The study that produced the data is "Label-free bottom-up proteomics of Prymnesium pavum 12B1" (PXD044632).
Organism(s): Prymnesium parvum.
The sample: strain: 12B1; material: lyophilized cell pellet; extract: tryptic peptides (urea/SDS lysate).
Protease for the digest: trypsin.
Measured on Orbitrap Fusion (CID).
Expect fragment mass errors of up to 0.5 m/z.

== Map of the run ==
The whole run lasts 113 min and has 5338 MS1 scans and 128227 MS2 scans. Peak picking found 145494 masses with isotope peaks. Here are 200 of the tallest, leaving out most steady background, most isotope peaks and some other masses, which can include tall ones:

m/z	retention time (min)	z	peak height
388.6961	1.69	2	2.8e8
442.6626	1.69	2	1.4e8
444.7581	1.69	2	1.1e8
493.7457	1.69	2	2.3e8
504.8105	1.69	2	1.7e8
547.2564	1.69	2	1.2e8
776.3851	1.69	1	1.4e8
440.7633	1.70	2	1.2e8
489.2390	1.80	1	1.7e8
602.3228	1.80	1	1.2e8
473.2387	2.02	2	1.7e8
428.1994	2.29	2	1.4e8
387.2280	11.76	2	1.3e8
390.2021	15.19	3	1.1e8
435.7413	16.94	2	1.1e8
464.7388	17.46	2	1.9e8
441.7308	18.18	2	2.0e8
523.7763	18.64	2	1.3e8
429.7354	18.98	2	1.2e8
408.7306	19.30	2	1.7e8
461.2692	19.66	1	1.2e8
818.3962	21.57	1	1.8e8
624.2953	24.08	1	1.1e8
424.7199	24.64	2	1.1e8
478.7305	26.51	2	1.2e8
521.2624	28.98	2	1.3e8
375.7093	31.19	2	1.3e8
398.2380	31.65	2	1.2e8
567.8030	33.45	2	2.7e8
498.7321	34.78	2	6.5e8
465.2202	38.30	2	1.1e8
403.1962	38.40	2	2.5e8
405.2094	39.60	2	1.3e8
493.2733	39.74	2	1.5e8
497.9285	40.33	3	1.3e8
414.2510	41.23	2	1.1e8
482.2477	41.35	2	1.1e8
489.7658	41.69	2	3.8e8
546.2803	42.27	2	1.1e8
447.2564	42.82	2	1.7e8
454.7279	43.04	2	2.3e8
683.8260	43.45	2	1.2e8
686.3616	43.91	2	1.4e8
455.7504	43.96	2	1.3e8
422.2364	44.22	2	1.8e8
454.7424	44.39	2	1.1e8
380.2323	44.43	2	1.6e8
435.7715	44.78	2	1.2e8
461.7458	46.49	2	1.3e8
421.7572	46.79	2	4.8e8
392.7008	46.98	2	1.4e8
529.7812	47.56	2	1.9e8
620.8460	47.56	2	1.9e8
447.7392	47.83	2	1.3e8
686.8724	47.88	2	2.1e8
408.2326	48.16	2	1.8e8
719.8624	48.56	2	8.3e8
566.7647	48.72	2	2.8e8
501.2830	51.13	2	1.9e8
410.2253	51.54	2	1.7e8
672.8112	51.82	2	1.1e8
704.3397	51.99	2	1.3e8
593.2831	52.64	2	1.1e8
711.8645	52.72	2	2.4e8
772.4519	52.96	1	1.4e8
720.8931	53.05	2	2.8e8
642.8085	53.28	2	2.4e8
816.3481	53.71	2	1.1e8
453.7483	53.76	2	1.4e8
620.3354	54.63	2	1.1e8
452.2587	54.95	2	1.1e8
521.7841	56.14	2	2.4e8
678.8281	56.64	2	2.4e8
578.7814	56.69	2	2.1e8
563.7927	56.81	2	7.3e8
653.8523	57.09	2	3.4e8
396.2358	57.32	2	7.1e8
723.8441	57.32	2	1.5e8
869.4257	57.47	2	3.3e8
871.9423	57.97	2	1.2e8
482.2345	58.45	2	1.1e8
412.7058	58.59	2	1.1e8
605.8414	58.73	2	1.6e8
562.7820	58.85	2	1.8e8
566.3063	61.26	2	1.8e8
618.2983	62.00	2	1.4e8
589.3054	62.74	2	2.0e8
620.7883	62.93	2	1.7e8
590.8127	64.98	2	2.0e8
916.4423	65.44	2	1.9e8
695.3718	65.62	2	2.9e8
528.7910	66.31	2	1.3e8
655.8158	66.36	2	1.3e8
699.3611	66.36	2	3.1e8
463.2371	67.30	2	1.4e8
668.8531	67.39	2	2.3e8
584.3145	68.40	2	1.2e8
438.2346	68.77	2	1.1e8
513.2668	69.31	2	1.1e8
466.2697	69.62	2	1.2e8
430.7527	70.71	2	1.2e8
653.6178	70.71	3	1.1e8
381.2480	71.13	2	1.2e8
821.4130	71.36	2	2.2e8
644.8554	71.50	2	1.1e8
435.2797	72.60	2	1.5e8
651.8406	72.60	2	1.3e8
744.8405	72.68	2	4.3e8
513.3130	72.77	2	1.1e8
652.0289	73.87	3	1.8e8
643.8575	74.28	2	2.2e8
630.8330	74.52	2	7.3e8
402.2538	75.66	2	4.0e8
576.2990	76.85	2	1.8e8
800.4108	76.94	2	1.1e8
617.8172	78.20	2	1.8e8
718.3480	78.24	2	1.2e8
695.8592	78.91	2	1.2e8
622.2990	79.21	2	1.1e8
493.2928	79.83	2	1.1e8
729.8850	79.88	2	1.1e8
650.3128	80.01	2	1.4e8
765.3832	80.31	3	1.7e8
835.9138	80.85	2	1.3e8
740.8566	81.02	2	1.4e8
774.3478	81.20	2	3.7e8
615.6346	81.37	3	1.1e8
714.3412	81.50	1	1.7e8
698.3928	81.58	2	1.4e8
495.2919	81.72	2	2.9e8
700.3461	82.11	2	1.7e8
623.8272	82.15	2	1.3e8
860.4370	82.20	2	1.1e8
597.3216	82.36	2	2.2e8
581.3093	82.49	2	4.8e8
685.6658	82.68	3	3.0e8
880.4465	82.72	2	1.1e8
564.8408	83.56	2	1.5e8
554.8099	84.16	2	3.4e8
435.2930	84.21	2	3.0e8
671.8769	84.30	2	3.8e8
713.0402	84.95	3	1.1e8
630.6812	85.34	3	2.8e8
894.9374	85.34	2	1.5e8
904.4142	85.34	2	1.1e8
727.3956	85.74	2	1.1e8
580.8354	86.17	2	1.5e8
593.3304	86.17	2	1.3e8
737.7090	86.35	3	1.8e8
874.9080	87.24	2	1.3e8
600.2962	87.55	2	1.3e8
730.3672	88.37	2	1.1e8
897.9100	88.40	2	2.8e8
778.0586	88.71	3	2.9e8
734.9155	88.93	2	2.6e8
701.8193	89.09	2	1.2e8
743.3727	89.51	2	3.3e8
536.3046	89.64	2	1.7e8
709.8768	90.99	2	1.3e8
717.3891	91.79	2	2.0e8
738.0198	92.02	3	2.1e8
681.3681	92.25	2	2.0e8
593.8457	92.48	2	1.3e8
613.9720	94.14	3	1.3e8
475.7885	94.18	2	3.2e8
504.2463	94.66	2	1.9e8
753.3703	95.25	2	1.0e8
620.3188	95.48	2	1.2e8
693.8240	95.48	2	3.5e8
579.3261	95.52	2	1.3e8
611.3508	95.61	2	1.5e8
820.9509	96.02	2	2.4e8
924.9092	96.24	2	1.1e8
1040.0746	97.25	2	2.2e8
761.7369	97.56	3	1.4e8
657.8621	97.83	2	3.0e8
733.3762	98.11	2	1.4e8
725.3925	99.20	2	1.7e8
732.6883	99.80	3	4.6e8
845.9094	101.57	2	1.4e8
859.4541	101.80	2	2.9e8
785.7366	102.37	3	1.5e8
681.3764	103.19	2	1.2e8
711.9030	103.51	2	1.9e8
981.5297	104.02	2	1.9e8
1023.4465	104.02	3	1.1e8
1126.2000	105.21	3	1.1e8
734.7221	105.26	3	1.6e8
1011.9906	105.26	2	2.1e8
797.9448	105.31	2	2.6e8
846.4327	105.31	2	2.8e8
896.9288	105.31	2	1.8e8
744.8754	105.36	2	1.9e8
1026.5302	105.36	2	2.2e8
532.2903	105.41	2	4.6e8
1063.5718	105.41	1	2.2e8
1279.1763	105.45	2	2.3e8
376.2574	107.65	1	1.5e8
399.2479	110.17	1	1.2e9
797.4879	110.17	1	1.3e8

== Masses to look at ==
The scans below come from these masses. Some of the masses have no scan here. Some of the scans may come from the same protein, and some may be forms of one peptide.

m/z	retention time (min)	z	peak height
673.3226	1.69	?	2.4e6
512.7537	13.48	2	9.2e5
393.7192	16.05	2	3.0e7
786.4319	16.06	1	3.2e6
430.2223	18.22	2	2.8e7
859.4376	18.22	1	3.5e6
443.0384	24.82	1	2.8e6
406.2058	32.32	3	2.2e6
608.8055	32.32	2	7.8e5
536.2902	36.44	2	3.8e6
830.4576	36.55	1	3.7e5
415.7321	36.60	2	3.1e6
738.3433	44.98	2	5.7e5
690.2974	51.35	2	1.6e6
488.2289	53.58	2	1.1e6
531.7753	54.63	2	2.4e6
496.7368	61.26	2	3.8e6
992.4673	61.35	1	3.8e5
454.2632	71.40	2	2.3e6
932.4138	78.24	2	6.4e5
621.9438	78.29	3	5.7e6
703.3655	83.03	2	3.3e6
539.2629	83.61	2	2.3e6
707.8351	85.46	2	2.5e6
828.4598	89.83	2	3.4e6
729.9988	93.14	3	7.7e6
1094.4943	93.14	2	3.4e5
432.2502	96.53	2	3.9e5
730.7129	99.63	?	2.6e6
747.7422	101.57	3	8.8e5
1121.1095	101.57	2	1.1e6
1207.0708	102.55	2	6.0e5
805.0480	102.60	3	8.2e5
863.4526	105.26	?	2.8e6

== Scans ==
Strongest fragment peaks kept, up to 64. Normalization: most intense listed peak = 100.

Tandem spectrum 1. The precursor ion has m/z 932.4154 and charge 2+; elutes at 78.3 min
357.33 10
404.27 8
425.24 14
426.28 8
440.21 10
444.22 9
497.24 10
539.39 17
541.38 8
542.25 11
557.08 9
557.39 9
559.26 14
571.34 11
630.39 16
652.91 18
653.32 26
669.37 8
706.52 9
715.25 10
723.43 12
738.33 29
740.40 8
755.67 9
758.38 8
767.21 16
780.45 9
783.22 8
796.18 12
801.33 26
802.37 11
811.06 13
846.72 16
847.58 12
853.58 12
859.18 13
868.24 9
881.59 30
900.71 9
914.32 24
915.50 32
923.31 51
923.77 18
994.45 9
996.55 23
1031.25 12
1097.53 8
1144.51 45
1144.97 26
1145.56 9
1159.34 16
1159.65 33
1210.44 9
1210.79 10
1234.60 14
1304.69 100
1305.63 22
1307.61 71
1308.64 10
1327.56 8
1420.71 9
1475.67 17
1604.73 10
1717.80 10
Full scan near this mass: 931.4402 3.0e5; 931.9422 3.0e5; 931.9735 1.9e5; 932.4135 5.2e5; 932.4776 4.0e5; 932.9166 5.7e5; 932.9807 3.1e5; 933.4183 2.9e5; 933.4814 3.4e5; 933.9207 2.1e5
Match: GWSDC[Carbamidomethyl]VYDNHQIELK - 99%
Marked peaks:
630.39 y5
881.59 y7
996.55 y8
1159.65 y9
811.06 y13^2
868.24 b7
1097.53 b9
1234.60 b10
1475.67 b12
738.33 b12^2
1604.73 b13
1717.80 b14
923.31 parent-H2O^2

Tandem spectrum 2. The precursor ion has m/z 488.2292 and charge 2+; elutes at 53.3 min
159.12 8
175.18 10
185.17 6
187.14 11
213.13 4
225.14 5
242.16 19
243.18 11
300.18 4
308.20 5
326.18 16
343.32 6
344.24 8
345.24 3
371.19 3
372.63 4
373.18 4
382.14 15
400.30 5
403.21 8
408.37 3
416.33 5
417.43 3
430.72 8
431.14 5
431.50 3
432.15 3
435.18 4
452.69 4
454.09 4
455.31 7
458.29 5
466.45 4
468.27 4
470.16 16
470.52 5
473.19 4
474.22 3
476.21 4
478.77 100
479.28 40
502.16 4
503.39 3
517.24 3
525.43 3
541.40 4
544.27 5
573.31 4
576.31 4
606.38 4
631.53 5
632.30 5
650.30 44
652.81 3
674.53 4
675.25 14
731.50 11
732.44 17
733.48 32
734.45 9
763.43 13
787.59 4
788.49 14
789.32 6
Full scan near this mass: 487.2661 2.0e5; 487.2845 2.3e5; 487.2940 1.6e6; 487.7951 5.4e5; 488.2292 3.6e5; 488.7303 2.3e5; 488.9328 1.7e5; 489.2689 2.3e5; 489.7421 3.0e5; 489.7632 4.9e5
Match: DPLC[Carbamidomethyl]SLDR - 98%
Marked peaks:
175.18 y1
403.21 y3
650.30 y5
763.43 y6
382.14 y6^2
213.13 b2
326.18 b3
573.31 b5
632.30 y5-H2O
308.20 b3-H2O
468.27 b4-H2O
185.17 a2
478.77 parent-H2O^2

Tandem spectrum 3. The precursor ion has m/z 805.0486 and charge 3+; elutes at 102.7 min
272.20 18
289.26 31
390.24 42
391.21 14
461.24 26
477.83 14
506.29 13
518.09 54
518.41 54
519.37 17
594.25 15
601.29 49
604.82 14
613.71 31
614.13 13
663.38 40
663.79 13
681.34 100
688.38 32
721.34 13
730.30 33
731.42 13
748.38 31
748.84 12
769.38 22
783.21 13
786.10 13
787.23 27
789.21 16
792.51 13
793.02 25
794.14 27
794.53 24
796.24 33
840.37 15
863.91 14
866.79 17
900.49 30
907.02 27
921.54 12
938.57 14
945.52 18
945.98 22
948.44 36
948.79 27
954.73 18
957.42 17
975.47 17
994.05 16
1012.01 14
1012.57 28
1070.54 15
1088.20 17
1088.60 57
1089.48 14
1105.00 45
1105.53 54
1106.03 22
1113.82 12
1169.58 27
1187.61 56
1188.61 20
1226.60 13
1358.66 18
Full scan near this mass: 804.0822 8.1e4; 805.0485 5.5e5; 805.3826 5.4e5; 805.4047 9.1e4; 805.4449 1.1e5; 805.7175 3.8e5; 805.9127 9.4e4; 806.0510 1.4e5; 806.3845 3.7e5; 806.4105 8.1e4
Match: SVGFDPADSVIVGNTC[Carbamidomethyl]LYGATGGR - 99%
Marked peaks:
289.26 y3
390.24 y4
461.24 y5
518.41 y6
681.34 y7
794.53 y8
477.83 y9^2
1169.58 y11
1226.60 y12
613.71 y12^2
663.38 y13^2
769.38 y15^2
954.73 y19^2
1012.01 y20^2
506.29 b5
975.47 b10
1088.60 b11
1187.61 b12
594.25 b12^2
1358.66 b14
730.30 b15^2
866.79 b17^2
948.44 b18^2
272.20 y3-NH3
604.82 y12-H2O^2
945.52 y19-H2O^2
957.42 b10-H2O
1070.54 b11-H2O
721.34 b15-H2O^2
519.37 y6+i
1089.48 b11+i
1188.61 b12+i

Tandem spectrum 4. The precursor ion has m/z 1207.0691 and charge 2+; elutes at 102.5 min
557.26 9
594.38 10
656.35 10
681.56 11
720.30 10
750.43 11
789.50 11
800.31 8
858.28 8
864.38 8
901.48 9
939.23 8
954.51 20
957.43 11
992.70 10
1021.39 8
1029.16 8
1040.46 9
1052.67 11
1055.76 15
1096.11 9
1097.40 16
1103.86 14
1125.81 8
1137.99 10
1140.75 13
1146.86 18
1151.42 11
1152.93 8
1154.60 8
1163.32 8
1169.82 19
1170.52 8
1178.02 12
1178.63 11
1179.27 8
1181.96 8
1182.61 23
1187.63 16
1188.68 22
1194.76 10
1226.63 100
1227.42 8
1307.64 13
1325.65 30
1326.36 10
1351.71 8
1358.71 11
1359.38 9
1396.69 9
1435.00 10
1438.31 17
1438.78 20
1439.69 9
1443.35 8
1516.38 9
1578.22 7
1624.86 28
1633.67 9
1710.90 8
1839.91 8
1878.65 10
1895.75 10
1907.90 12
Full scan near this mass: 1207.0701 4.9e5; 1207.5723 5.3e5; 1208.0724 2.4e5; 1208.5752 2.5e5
The same neutral mass as scan 3, in a different charge state and at about the same time. Shared peaks include that scan's b12, b14 and y12.
Match: SVGFDPADSVIVGNTC[Carbamidomethyl]LYGATGGR - 90%
Marked peaks:
954.51 y9
1226.63 y12
1325.65 y13
1438.78 y14
1624.86 y16
1907.90 y19
789.50 b8
1187.63 b12
1358.71 b14
1307.64 y13-H2O
656.35 b7-H2O
858.28 b9-H2O
957.43 b10-H2O
1439.69 y14+i

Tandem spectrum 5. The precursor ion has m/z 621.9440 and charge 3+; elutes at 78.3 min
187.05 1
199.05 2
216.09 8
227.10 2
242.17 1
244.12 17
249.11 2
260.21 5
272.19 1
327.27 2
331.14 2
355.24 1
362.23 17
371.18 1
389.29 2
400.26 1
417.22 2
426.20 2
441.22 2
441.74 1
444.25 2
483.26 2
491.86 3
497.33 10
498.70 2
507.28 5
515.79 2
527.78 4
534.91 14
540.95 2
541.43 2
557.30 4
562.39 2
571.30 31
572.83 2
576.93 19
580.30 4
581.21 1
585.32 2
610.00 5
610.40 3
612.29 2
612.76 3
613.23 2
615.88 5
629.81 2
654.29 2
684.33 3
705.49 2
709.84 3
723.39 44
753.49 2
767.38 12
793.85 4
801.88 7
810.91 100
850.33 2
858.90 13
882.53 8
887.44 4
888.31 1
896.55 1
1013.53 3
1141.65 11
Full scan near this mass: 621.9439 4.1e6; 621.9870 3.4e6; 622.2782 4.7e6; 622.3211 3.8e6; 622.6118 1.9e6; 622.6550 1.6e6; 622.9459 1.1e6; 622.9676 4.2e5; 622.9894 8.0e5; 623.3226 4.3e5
Match: GWSDC[Carbamidomethyl]VYDNHQIELK - 99%
Marked peaks:
260.21 y2
580.30 y9^2
709.84 y11^2
810.91 y13^2
244.12 b2
1141.65 y9-H2O
571.30 y9-H2O^2
801.88 y13-H2O^2
793.85 b13-H2O^2
216.09 a2
767.38 y6 or y12^2

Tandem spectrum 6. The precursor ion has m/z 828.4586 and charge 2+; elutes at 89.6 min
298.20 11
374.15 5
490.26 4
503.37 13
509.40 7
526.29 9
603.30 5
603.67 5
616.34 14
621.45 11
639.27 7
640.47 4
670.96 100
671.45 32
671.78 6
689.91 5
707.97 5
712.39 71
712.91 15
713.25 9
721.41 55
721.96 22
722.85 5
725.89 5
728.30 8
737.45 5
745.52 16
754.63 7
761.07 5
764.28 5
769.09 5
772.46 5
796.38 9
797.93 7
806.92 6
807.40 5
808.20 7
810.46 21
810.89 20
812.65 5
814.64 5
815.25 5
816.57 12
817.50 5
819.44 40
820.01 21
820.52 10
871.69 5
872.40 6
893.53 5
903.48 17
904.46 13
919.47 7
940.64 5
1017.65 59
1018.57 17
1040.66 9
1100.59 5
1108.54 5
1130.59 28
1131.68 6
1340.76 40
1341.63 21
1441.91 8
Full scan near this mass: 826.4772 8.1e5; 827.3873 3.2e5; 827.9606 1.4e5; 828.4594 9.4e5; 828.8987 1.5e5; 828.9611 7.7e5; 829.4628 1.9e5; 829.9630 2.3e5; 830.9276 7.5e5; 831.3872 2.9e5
Match: ITTPLLNSAELEQVK - 99%
Marked peaks:
374.15 y3
503.37 y4
616.34 y5
745.52 y6
816.57 y7
903.48 y8
1017.65 y9
1130.59 y10
1340.76 y12
670.96 y12^2
1441.91 y13
721.41 y13^2
526.29 b5
639.27 b6
1040.66 b10
728.30 y6-NH3
298.20 b3-H2O
621.45 b6-H2O
893.53 b9-H2O
819.44 parent-H2O^2
817.50 y7+i
1018.57 y9+i
1131.68 y10+i
1341.63 y12+i

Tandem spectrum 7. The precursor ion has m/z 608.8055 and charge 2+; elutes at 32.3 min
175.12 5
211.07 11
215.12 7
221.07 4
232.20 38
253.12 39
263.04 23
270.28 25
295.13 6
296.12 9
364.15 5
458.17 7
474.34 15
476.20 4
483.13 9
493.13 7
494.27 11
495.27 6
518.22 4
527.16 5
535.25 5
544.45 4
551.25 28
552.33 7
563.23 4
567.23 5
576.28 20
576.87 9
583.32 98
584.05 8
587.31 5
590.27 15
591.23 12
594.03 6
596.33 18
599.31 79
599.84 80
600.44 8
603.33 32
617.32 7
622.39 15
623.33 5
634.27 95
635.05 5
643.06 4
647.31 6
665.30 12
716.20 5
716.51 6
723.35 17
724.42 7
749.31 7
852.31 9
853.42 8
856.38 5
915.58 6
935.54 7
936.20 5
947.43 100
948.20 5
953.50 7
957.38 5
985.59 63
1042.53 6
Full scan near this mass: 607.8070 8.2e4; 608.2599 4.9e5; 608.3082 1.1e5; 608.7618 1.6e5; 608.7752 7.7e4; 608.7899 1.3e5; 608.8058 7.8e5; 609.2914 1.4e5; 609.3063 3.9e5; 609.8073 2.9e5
Match: IRPTDC[Carbamidomethyl]IEGR - 99%
Marked peaks:
175.12 y1
232.20 y2
474.34 y4
634.27 y5
749.31 y6
947.43 y8
270.28 b2
583.32 b5
856.38 b7
985.59 b8
1042.53 b9
215.12 y2-NH3
617.32 y5-NH3
599.84 parent-H2O^2

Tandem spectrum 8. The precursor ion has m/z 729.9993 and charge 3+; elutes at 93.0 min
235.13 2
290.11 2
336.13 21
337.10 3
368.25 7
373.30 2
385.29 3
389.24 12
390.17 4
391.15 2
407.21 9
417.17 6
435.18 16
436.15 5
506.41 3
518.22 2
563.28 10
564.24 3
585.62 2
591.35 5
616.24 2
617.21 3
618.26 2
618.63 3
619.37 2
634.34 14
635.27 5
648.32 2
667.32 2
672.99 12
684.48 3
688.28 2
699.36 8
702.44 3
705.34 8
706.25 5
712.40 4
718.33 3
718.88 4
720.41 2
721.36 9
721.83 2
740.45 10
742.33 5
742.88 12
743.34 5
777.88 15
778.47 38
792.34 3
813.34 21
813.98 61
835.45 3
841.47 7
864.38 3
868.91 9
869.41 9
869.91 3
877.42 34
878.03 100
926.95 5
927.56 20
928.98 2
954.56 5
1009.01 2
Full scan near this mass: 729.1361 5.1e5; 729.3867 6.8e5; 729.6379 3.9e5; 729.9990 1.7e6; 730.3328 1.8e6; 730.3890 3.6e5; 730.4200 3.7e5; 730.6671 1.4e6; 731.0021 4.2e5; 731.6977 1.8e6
Match: GDYVQAASNAASELYGYGHSK - 90%
Marked peaks:
591.35 y5
648.32 y6
742.33 y14^2
777.88 y15^2
813.34 y16^2
877.42 y17^2
926.95 y18^2
672.99 y19^3
336.13 b3
435.18 b4
563.28 b5
634.34 b6
705.34 b7
792.34 b8
417.17 b4-H2O
616.24 b6-H2O
688.28 b7-NH3
407.21 a4
436.15 b4+i
564.24 b5+i
635.27 b6+i
706.25 b7+i

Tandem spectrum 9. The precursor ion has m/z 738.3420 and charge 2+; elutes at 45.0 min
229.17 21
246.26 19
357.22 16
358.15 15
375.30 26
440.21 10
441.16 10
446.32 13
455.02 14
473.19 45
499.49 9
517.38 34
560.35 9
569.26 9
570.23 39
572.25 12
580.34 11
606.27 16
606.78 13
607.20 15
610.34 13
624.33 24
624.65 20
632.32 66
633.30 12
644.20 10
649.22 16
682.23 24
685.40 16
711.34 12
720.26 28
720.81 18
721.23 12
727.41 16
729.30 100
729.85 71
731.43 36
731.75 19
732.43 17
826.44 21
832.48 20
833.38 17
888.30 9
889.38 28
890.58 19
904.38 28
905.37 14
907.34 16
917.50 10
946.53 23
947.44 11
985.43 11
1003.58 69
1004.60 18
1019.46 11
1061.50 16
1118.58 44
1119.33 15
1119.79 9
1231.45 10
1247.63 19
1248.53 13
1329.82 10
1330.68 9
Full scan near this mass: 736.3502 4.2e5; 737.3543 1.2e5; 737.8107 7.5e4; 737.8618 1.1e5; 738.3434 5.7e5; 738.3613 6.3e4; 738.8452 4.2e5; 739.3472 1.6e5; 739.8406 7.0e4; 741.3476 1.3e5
Match: IDEDGGGTVDAAEVK - 99%
Marked peaks:
246.26 y2
375.30 y3
446.32 y4
517.38 y5
632.32 y6
731.43 y7
832.48 y8
889.38 y9
946.53 y10
1003.58 y11
1118.58 y12
1247.63 y13
624.33 y13^2
229.17 b2
473.19 b4
644.20 b7
569.26 b6-H2O
727.41 b8-H2O
826.44 b9-H2O
357.22 y3-H2O or y7-H2O^2
729.30 parent-H2O^2
633.30 y6+i
890.58 y9+i
947.44 y10+i
1004.60 y11+i
1248.53 y13+i

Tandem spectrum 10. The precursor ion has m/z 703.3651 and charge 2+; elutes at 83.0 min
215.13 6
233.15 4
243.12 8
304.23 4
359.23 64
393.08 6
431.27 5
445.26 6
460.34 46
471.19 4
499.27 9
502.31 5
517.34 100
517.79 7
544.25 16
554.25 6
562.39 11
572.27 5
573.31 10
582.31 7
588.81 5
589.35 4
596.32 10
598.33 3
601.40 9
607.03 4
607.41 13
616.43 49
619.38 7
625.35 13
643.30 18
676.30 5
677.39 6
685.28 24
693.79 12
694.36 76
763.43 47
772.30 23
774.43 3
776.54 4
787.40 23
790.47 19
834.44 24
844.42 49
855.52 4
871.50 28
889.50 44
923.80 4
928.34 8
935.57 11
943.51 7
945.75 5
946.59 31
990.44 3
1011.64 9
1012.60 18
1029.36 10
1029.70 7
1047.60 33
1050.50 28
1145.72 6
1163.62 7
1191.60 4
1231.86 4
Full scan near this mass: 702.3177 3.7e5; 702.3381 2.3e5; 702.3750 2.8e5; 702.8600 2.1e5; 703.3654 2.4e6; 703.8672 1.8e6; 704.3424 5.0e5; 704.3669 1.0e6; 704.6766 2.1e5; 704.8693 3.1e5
Match: ELIDTAFVGTPSR - 99%
Marked peaks:
359.23 y3
460.34 y4
517.34 y5
616.43 y6
763.43 y7
834.44 y8
935.57 y9
1050.50 y10
1163.62 y11
582.31 y11^2
243.12 b2
471.19 b4
572.27 b5
643.30 b6
790.47 b7
889.50 b8
946.59 b9
1047.60 b10
499.27 y5-H2O
598.33 y6-H2O
1145.72 y11-H2O
554.25 b5-H2O
625.35 b6-H2O
871.50 b8-H2O
1029.70 b10-H2O
215.13 a2
694.36 parent-H2O^2

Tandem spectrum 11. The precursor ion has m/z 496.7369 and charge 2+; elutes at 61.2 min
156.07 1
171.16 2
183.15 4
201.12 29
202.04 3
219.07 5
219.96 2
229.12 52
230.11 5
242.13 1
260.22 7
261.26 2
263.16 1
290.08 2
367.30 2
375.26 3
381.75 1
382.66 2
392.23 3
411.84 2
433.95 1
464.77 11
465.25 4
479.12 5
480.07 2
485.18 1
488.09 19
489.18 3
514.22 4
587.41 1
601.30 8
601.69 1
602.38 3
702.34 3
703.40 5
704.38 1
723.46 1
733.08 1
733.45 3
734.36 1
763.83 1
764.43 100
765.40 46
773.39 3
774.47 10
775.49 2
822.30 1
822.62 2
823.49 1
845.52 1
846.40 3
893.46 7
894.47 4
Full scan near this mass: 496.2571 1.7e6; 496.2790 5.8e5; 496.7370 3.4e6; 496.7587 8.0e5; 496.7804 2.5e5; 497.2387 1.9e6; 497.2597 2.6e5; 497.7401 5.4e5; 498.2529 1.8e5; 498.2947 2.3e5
Match: VEYSFGYK - 99%
Marked peaks:
367.30 y3
514.22 y4
601.30 y5
764.43 y6
893.46 y7
229.12 b2
392.23 b3
479.12 b4
846.40 b7
201.12 a2
488.09 parent-H2O^2
480.07 b4+i
765.40 y6+i
894.47 y7+i

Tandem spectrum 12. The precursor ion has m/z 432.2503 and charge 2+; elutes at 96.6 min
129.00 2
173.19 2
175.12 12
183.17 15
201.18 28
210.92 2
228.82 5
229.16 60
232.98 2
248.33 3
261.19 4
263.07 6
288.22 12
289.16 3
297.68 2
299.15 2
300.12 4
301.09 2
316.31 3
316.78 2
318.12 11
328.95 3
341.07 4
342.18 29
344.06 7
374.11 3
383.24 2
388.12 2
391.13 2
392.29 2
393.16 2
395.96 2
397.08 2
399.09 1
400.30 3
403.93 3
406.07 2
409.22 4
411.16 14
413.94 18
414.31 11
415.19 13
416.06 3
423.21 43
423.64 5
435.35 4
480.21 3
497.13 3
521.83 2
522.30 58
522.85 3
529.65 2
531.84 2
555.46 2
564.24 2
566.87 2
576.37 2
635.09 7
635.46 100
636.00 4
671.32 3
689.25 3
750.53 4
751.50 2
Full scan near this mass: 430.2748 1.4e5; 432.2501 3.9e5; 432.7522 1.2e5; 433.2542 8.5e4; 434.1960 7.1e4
Match: LDLSFIR - 90%; LDLSFLR - 10%
Marked peaks, assuming the first:
175.12 y1
288.22 y2
435.35 y3
522.30 y4
635.46 y5
318.12 y5^2
229.16 b2
342.18 b3
576.37 b5
411.16 b4-H2O
671.32 b6-H2O
201.18 a2
423.21 parent-H2O^2

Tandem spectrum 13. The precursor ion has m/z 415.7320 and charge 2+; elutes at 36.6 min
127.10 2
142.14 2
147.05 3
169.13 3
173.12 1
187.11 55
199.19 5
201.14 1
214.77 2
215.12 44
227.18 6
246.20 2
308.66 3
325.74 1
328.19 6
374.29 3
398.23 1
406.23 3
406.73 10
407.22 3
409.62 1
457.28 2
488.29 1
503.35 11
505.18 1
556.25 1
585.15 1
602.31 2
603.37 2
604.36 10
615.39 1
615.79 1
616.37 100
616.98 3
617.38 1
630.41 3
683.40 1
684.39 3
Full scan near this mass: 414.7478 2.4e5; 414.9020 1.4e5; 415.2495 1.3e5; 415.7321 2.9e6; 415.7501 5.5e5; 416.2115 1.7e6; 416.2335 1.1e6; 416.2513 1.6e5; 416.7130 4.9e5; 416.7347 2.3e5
Match: DVLEVQK - 98%
Marked peaks:
147.05 y1
374.29 y3
503.35 y4
616.37 y5
308.66 y5^2
215.12 b2
328.19 b3
457.28 b4
684.39 b6
187.11 a2
406.73 parent-H2O^2

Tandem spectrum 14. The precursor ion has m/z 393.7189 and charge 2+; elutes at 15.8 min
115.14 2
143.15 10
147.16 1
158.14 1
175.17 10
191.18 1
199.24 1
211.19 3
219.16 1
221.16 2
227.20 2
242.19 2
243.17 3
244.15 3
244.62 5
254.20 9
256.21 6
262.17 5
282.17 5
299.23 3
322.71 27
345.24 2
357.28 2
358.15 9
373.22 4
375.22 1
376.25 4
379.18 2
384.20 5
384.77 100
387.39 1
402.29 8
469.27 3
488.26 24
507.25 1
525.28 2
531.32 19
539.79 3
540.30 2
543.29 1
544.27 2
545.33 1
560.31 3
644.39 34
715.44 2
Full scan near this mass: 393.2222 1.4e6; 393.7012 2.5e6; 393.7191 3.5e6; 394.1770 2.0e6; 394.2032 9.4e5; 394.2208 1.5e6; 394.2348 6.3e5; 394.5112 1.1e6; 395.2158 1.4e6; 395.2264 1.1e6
Match: AALEGTPK - 99%
Marked peaks:
147.16 y1
402.29 y4
531.32 y5
644.39 y6
322.71 y6^2
358.15 y7^2
143.15 b2
256.21 b3
384.20 y4-H2O
525.28 b6-H2O
115.14 a2
384.77 parent-H2O^2

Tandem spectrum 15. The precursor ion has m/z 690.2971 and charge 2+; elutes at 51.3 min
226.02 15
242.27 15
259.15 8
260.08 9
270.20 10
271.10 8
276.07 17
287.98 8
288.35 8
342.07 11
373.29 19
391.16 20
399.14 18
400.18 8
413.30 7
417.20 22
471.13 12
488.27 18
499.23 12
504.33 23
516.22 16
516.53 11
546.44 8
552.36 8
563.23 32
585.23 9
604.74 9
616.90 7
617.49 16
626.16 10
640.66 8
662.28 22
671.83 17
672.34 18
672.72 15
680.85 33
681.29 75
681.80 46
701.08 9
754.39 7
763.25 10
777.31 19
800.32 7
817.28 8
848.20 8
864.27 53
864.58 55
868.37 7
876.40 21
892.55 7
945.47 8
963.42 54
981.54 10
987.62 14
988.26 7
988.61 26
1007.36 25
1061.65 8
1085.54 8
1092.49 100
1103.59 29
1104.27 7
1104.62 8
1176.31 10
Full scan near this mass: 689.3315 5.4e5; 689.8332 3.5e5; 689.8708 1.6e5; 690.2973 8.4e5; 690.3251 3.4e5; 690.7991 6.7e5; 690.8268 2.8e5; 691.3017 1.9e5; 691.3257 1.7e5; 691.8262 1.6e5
Match: WTEVSDVDEDGK - 99%
Marked peaks:
563.23 y5
662.28 y6
777.31 y7
864.58 y8
963.42 y9
1092.49 y10
287.98 b2
417.20 b3
516.22 b4
817.28 b7
945.47 y9-H2O
270.20 b2-H2O
399.14 b3-H2O
585.23 b5-H2O
800.32 b7-NH3
260.08 a2
488.27 a4
681.29 parent-H2O^2

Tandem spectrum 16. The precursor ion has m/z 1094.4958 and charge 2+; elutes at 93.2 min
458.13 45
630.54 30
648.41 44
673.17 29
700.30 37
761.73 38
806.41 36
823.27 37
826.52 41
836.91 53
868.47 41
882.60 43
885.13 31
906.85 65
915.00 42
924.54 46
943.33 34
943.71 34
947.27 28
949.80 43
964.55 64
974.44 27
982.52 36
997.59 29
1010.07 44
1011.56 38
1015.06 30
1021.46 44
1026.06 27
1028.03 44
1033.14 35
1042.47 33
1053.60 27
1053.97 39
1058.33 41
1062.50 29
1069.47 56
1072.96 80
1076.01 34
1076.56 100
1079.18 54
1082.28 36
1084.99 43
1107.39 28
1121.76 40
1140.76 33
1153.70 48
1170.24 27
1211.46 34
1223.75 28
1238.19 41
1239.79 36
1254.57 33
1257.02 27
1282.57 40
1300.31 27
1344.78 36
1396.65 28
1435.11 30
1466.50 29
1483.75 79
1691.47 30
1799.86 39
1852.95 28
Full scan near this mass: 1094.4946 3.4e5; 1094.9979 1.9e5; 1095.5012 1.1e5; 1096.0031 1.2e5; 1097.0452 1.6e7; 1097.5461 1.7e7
Match: GDYVQAASNAASELYGYGHSK - 98%
Marked peaks:
648.41 y6
924.54 y8
1053.60 y9
1140.76 y10
1211.46 y11
1282.57 y12
1396.65 y13
1483.75 y14
1852.95 y18
1799.86 b18-H2O

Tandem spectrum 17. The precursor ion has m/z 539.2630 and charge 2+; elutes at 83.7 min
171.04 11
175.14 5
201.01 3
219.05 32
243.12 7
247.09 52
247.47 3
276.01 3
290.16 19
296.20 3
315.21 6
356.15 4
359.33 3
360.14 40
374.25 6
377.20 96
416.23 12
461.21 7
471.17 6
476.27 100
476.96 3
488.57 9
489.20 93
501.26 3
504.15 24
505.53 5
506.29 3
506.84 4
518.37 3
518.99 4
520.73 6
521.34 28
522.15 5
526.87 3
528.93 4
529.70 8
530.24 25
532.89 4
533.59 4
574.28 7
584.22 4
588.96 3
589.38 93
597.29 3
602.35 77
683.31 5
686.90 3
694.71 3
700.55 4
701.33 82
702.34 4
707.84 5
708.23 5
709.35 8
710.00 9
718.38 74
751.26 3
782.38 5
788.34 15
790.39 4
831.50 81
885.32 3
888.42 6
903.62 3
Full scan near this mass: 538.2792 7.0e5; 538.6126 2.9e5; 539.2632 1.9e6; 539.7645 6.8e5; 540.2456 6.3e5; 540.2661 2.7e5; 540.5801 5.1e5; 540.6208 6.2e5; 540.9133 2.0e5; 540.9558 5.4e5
Match: DMLEIVSDR - 99%
Marked peaks:
175.14 y1
290.16 y2
377.20 y3
476.27 y4
589.38 y5
718.38 y6
831.50 y7
416.23 y7^2
247.09 b2
360.14 b3
489.20 b4
602.35 b5
701.33 b6
788.34 b7
471.17 b4-H2O
584.22 b5-H2O
683.31 b6-H2O
219.05 a2
461.21 a4
574.28 a5
530.24 parent-H2O^2
702.34 b6+i

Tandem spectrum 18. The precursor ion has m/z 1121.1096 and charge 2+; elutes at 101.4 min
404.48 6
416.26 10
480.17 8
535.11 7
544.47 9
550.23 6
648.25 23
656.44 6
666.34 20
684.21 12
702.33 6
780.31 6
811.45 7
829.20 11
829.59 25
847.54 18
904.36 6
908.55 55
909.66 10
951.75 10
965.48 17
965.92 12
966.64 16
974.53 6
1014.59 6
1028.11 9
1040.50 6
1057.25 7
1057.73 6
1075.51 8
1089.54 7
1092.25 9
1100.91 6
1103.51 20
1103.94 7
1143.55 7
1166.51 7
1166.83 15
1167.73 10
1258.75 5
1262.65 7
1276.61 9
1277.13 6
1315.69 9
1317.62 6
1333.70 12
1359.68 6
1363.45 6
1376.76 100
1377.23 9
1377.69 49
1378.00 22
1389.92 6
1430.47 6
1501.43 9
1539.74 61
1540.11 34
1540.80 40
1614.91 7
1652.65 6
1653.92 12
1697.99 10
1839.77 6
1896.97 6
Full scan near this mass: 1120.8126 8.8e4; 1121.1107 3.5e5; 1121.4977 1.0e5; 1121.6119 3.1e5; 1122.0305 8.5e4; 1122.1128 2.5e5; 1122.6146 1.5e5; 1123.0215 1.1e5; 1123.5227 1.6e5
Match: SVTISTIYPISNGPPGLQAAVR - 99%
Marked peaks:
416.26 y4
544.47 y5
811.45 y8
908.55 y9
965.48 y10
1166.83 y12
1376.76 y14
1539.74 y15
1028.11 y20^2
702.33 b7
1075.51 b10
1276.61 b12
1333.70 b13
1697.99 b17
1896.97 b19
1262.65 y13-NH3
1359.68 y14-NH3
684.21 b7-H2O
847.54 b8-H2O
1057.73 b10-H2O
1258.75 b12-H2O
1315.69 b13-H2O
909.66 y9+i
1167.73 y12+i

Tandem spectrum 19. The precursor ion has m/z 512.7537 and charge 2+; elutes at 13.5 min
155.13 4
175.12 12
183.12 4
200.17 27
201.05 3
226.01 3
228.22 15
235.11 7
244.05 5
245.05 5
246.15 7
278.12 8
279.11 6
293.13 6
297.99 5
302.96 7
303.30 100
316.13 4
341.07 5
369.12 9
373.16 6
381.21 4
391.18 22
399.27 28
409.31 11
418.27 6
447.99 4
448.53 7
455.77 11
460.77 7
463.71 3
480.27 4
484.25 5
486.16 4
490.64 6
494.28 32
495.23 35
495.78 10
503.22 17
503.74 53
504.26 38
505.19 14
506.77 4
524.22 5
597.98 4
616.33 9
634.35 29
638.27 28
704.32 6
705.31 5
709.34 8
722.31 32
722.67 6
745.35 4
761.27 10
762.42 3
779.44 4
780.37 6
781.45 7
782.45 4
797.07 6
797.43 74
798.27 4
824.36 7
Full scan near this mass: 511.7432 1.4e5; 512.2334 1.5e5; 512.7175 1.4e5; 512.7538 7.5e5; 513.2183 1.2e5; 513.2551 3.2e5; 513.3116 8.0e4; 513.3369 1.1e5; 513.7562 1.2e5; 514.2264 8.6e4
Match: NLYESDKR - 99%
Marked peaks:
175.12 y1
303.30 y2
418.27 y3
634.35 y5
797.43 y6
399.27 y6^2
455.77 y7^2
228.22 b2
391.18 b3
722.31 b6
616.33 y5-H2O
779.44 y6-H2O
780.37 y6-NH3
373.16 b3-H2O
503.22 b4-NH3
704.32 b6-H2O
200.17 a2
503.74 parent-H2O^2
798.27 y6+i

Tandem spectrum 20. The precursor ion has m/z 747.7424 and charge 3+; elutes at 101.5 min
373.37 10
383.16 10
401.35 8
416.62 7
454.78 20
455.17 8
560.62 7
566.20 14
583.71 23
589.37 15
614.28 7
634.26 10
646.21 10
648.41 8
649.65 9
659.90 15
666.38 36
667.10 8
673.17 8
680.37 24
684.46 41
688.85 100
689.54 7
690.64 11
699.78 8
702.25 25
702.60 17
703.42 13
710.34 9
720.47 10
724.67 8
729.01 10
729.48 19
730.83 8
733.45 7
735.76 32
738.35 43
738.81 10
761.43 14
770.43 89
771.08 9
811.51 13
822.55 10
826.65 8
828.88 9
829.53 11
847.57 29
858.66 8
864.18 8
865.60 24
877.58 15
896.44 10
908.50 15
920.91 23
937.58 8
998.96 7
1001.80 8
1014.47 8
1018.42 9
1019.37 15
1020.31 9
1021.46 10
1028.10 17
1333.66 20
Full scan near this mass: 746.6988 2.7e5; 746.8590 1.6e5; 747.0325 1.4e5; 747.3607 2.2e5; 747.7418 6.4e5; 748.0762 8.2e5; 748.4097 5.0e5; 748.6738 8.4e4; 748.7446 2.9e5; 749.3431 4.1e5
Same neutral mass as scan 18, in a different charge state and at about the same time. Shared peaks include scan 18's b7, b13, y8, y9 and y20^2.
Match: SVTISTIYPISNGPPGLQAAVR - 90%
Marked peaks:
811.51 y8
908.50 y9
454.78 y9^2
583.71 y12^2
688.85 y14^2
770.43 y15^2
877.58 y17^2
920.91 y18^2
1028.10 y20^2
401.35 b4
589.37 b6
702.25 b7
865.60 b8
1333.66 b13
383.16 b4-H2O
684.46 b7-H2O
847.57 b8-H2O

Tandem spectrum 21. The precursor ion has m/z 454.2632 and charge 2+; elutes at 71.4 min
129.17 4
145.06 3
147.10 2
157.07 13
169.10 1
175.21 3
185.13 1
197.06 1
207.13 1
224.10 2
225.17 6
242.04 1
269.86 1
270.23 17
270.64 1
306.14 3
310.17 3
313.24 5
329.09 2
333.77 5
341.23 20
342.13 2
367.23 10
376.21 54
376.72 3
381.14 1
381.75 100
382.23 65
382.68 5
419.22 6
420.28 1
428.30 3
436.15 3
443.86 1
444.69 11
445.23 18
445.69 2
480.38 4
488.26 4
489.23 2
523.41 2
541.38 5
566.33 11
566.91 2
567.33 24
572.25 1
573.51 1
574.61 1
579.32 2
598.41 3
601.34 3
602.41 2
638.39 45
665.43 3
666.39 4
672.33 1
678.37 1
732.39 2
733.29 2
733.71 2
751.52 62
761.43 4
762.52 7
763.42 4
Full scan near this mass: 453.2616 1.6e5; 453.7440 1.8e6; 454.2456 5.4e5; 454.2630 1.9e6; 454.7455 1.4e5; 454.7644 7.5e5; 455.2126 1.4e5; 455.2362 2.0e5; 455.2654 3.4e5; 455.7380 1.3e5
Match: GVLASLGYK - 99%
Marked peaks:
147.10 y1
310.17 y2
367.23 y3
480.38 y4
567.33 y5
638.39 y6
751.52 y7
376.21 y7^2
157.07 b2
270.23 b3
341.23 b4
428.30 b5
541.38 b6
598.41 b7
761.43 b8
313.24 a4
445.23 parent-H2O^2

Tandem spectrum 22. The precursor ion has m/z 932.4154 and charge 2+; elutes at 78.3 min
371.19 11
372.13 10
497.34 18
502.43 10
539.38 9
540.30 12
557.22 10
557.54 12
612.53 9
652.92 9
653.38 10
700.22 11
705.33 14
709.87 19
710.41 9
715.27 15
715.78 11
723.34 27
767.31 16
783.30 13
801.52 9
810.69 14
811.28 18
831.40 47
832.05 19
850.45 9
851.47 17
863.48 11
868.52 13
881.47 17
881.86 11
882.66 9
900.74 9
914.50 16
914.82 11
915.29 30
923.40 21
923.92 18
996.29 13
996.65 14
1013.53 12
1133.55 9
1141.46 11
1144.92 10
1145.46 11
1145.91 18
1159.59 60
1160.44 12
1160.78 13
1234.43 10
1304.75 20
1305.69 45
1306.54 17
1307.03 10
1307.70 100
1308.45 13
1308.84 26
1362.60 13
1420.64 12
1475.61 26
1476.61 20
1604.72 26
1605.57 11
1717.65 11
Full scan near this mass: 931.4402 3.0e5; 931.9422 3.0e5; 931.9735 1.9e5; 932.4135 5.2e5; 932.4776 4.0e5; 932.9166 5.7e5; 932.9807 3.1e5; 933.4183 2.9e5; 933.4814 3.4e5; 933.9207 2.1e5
The same precursor as scan 1 and at about the same time. The peaks in common include scan 1's b10, b12, b13, b14, y7, y8 and y9.
Match: GWSDC[Carbamidomethyl]VYDNHQIELK - 99%
Marked peaks:
502.43 y4
881.47 y7
996.65 y8
1159.59 y9
709.87 y11^2
705.33 b6
1234.43 b10
1362.60 b11
1475.61 b12
1604.72 b13
1717.65 b14
863.48 y7-H2O
767.31 y6 or y12^2
923.40 parent-H2O^2
1160.44 y9+i
1476.61 b12+i
1605.57 b13+i

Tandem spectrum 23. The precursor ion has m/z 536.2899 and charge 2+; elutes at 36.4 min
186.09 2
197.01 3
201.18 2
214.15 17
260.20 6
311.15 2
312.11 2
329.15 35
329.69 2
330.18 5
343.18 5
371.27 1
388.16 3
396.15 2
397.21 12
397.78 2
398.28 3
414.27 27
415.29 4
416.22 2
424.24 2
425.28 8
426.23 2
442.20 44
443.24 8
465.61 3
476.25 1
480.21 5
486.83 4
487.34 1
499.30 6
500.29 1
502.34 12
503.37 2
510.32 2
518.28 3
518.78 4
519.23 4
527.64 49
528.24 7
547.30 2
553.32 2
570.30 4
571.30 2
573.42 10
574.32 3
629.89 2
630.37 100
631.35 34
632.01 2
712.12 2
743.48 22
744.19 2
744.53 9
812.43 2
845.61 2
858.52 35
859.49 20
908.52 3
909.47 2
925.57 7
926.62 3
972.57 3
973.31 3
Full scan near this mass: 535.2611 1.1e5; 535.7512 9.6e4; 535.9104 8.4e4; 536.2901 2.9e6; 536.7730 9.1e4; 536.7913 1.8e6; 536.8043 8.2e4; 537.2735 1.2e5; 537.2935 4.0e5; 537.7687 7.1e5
Match: VNDIGANQLK - 99%
Marked peaks:
260.20 y2
388.16 y3
502.34 y4
573.42 y5
630.37 y6
743.48 y7
858.52 y8
972.57 y9
486.83 y9^2
214.15 b2
329.15 b3
442.20 b4
499.30 b5
570.30 b6
812.43 b8
925.57 b9
312.11 b3-NH3
424.24 b4-H2O
425.28 b4-NH3
553.32 b6-NH3
908.52 b9-NH3
414.27 a4
527.64 parent-H2O^2
426.23 b4-NH3+i
443.24 b4+i
500.29 b5+i
503.37 y4+i
571.30 b6+i
574.32 y5+i
631.35 y6+i
859.49 y8+i
926.62 b9+i

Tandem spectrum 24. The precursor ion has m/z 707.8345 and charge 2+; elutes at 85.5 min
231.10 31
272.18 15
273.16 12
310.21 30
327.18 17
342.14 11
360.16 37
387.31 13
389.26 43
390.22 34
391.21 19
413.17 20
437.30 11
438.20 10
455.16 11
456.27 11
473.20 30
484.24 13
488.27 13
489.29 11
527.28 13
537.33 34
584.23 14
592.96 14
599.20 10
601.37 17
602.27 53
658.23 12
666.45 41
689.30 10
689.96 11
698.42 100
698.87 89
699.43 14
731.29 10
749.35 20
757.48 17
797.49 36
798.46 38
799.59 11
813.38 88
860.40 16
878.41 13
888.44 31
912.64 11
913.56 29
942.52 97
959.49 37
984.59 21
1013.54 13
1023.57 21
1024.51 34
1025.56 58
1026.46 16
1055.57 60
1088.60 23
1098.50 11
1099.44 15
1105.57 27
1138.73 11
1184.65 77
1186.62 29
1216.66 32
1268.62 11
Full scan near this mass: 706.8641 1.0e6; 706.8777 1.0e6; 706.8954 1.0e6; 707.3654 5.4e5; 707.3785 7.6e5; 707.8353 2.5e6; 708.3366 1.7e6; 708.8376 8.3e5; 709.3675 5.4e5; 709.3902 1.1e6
Match: PTGAEAMSYFVGGK - 99%
Marked peaks:
360.16 y4
757.48 y7
888.44 y8
959.49 y9
1088.60 y10
1216.66 y12
327.18 b4
456.27 b5
527.28 b6
658.23 b7
1055.57 b10
1268.62 b13
342.14 y4-H2O
698.42 parent-H2O^2

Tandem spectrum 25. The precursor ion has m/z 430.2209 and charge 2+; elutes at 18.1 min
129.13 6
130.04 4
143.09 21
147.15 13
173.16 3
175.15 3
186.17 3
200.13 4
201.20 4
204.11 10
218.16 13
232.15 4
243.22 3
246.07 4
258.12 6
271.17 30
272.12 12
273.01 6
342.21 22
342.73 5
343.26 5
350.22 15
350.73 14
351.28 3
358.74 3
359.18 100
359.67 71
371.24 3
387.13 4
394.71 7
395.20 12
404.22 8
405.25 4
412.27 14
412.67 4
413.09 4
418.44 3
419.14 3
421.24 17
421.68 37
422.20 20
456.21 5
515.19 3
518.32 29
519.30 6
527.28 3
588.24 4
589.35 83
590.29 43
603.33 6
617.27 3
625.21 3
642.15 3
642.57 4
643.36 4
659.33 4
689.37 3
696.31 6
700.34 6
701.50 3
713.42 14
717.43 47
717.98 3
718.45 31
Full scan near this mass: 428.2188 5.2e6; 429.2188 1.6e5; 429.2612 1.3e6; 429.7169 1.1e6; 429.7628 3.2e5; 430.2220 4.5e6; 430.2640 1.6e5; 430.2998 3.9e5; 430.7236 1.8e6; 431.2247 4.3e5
Match: AAQANWAK - 99%
Marked peaks:
147.15 y1
218.16 y2
404.22 y3
518.32 y4
589.35 y5
717.43 y6
359.18 y6^2
395.20 y7^2
143.09 b2
271.17 b3
342.21 b4
456.21 b5
713.42 b7
129.13 y1-H2O
200.13 y2-H2O
201.20 y2-NH3
700.34 y6-NH3
625.21 b6-NH3
696.31 b7-NH3
243.22 a3
421.68 parent-H2O^2
422.20 parent-NH3^2
519.30 y4+i
590.29 y5+i
701.50 y6-NH3+i

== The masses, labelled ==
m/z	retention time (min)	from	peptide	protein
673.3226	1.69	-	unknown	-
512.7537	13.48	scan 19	NLYESDKR	glutamate synthase (ferredoxin) (A0AB34JWX6)
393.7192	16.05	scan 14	AALEGTPK	Uncharacterized protein (A0AB34IPZ0)
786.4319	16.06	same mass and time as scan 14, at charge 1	AALEGTPK	Uncharacterized protein (A0AB34IPZ0)
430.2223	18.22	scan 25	AAQANWAK	Uncharacterized protein (A0AB34IPZ0)
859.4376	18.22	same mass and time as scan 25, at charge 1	AAQANWAK	Uncharacterized protein (A0AB34IPZ0)
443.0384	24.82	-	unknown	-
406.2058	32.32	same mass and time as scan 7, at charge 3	IRPTDC[Carbamidomethyl]IEGR	glutamate synthase (ferredoxin) (A0AB34JWX6)
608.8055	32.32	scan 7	IRPTDC[Carbamidomethyl]IEGR	glutamate synthase (ferredoxin) (A0AB34JWX6)
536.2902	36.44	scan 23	VNDIGANQLK	glutamate synthase (ferredoxin) (A0AB34JWX6)
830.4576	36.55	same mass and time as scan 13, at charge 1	DVLEVQK	Uncharacterized protein (A0AB34IPZ0)
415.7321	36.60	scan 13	DVLEVQK	Uncharacterized protein (A0AB34IPZ0)
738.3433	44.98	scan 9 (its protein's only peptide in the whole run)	IDEDGGGTVDAAEVK	EF-hand domain-containing protein (A0AB34IRL5) (rests on one peptide)
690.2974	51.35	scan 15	WTEVSDVDEDGK	glutamate synthase (ferredoxin) (A0AB34JWX6)
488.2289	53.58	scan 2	DPLC[Carbamidomethyl]SLDR	glutamate synthase (ferredoxin) (A0AB34JWX6)
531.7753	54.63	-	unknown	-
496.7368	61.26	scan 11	VEYSFGYK	Uncharacterized protein (A0AB34IPZ0)
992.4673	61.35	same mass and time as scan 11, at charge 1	VEYSFGYK	Uncharacterized protein (A0AB34IPZ0)
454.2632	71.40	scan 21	GVLASLGYK	glutamate synthase (ferredoxin) (A0AB34JWX6)
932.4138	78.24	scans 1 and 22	GWSDC[Carbamidomethyl]VYDNHQIELK	Uncharacterized protein (A0AB34IPZ0)
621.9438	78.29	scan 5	GWSDC[Carbamidomethyl]VYDNHQIELK	Uncharacterized protein (A0AB34IPZ0)
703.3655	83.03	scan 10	ELIDTAFVGTPSR	glutamate synthase (ferredoxin) (A0AB34JWX6)
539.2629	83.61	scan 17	DMLEIVSDR	glutamate synthase (ferredoxin) (A0AB34JWX6)
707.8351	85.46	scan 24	PTGAEAMSYFVGGK	Uncharacterized protein (A0AB34IPZ0)
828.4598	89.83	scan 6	ITTPLLNSAELEQVK	glutamate synthase (ferredoxin) (A0AB34JWX6)
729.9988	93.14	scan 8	GDYVQAASNAASELYGYGHSK	Uncharacterized protein (A0AB34IPZ0)
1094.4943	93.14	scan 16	GDYVQAASNAASELYGYGHSK	Uncharacterized protein (A0AB34IPZ0)
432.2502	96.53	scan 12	LDLSFIR	glutamate synthase (ferredoxin) (A0AB34JWX6)
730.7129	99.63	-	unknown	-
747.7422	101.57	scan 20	SVTISTIYPISNGPPGLQAAVR	glutamate synthase (ferredoxin) (A0AB34JWX6)
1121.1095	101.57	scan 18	SVTISTIYPISNGPPGLQAAVR	glutamate synthase (ferredoxin) (A0AB34JWX6)
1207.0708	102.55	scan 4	SVGFDPADSVIVGNTC[Carbamidomethyl]LYGATGGR	glutamate synthase (ferredoxin) (A0AB34JWX6)
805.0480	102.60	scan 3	SVGFDPADSVIVGNTC[Carbamidomethyl]LYGATGGR	glutamate synthase (ferredoxin) (A0AB34JWX6)
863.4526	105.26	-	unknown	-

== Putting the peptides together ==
- Scans 1, 5, 8, 11, 13, 14, 16, 22, 24 and 25: 7 peptides of Uncharacterized protein (AB1Y20_011375, A0AB34IPZ0). These scans cover residues 41-48, 71-78, 195-202, 257-277, 492-506, 568-574 and 626-639 of its 722 residues.
- Scans 2, 3, 4, 6, 7, 10, 12, 15, 17, 18, 19, 20, 21 and 23: 12 peptides of glutamate synthase (ferredoxin) (AB1Y20_015122, A0AB34JWX6). These scans cover residues 327-334, 608-622, 627-648, 741-748, 806-818, 906-914, 973-984, 1245-1253, 1278-1284, 1408-1441 and 1522-1531 of its 1612 residues.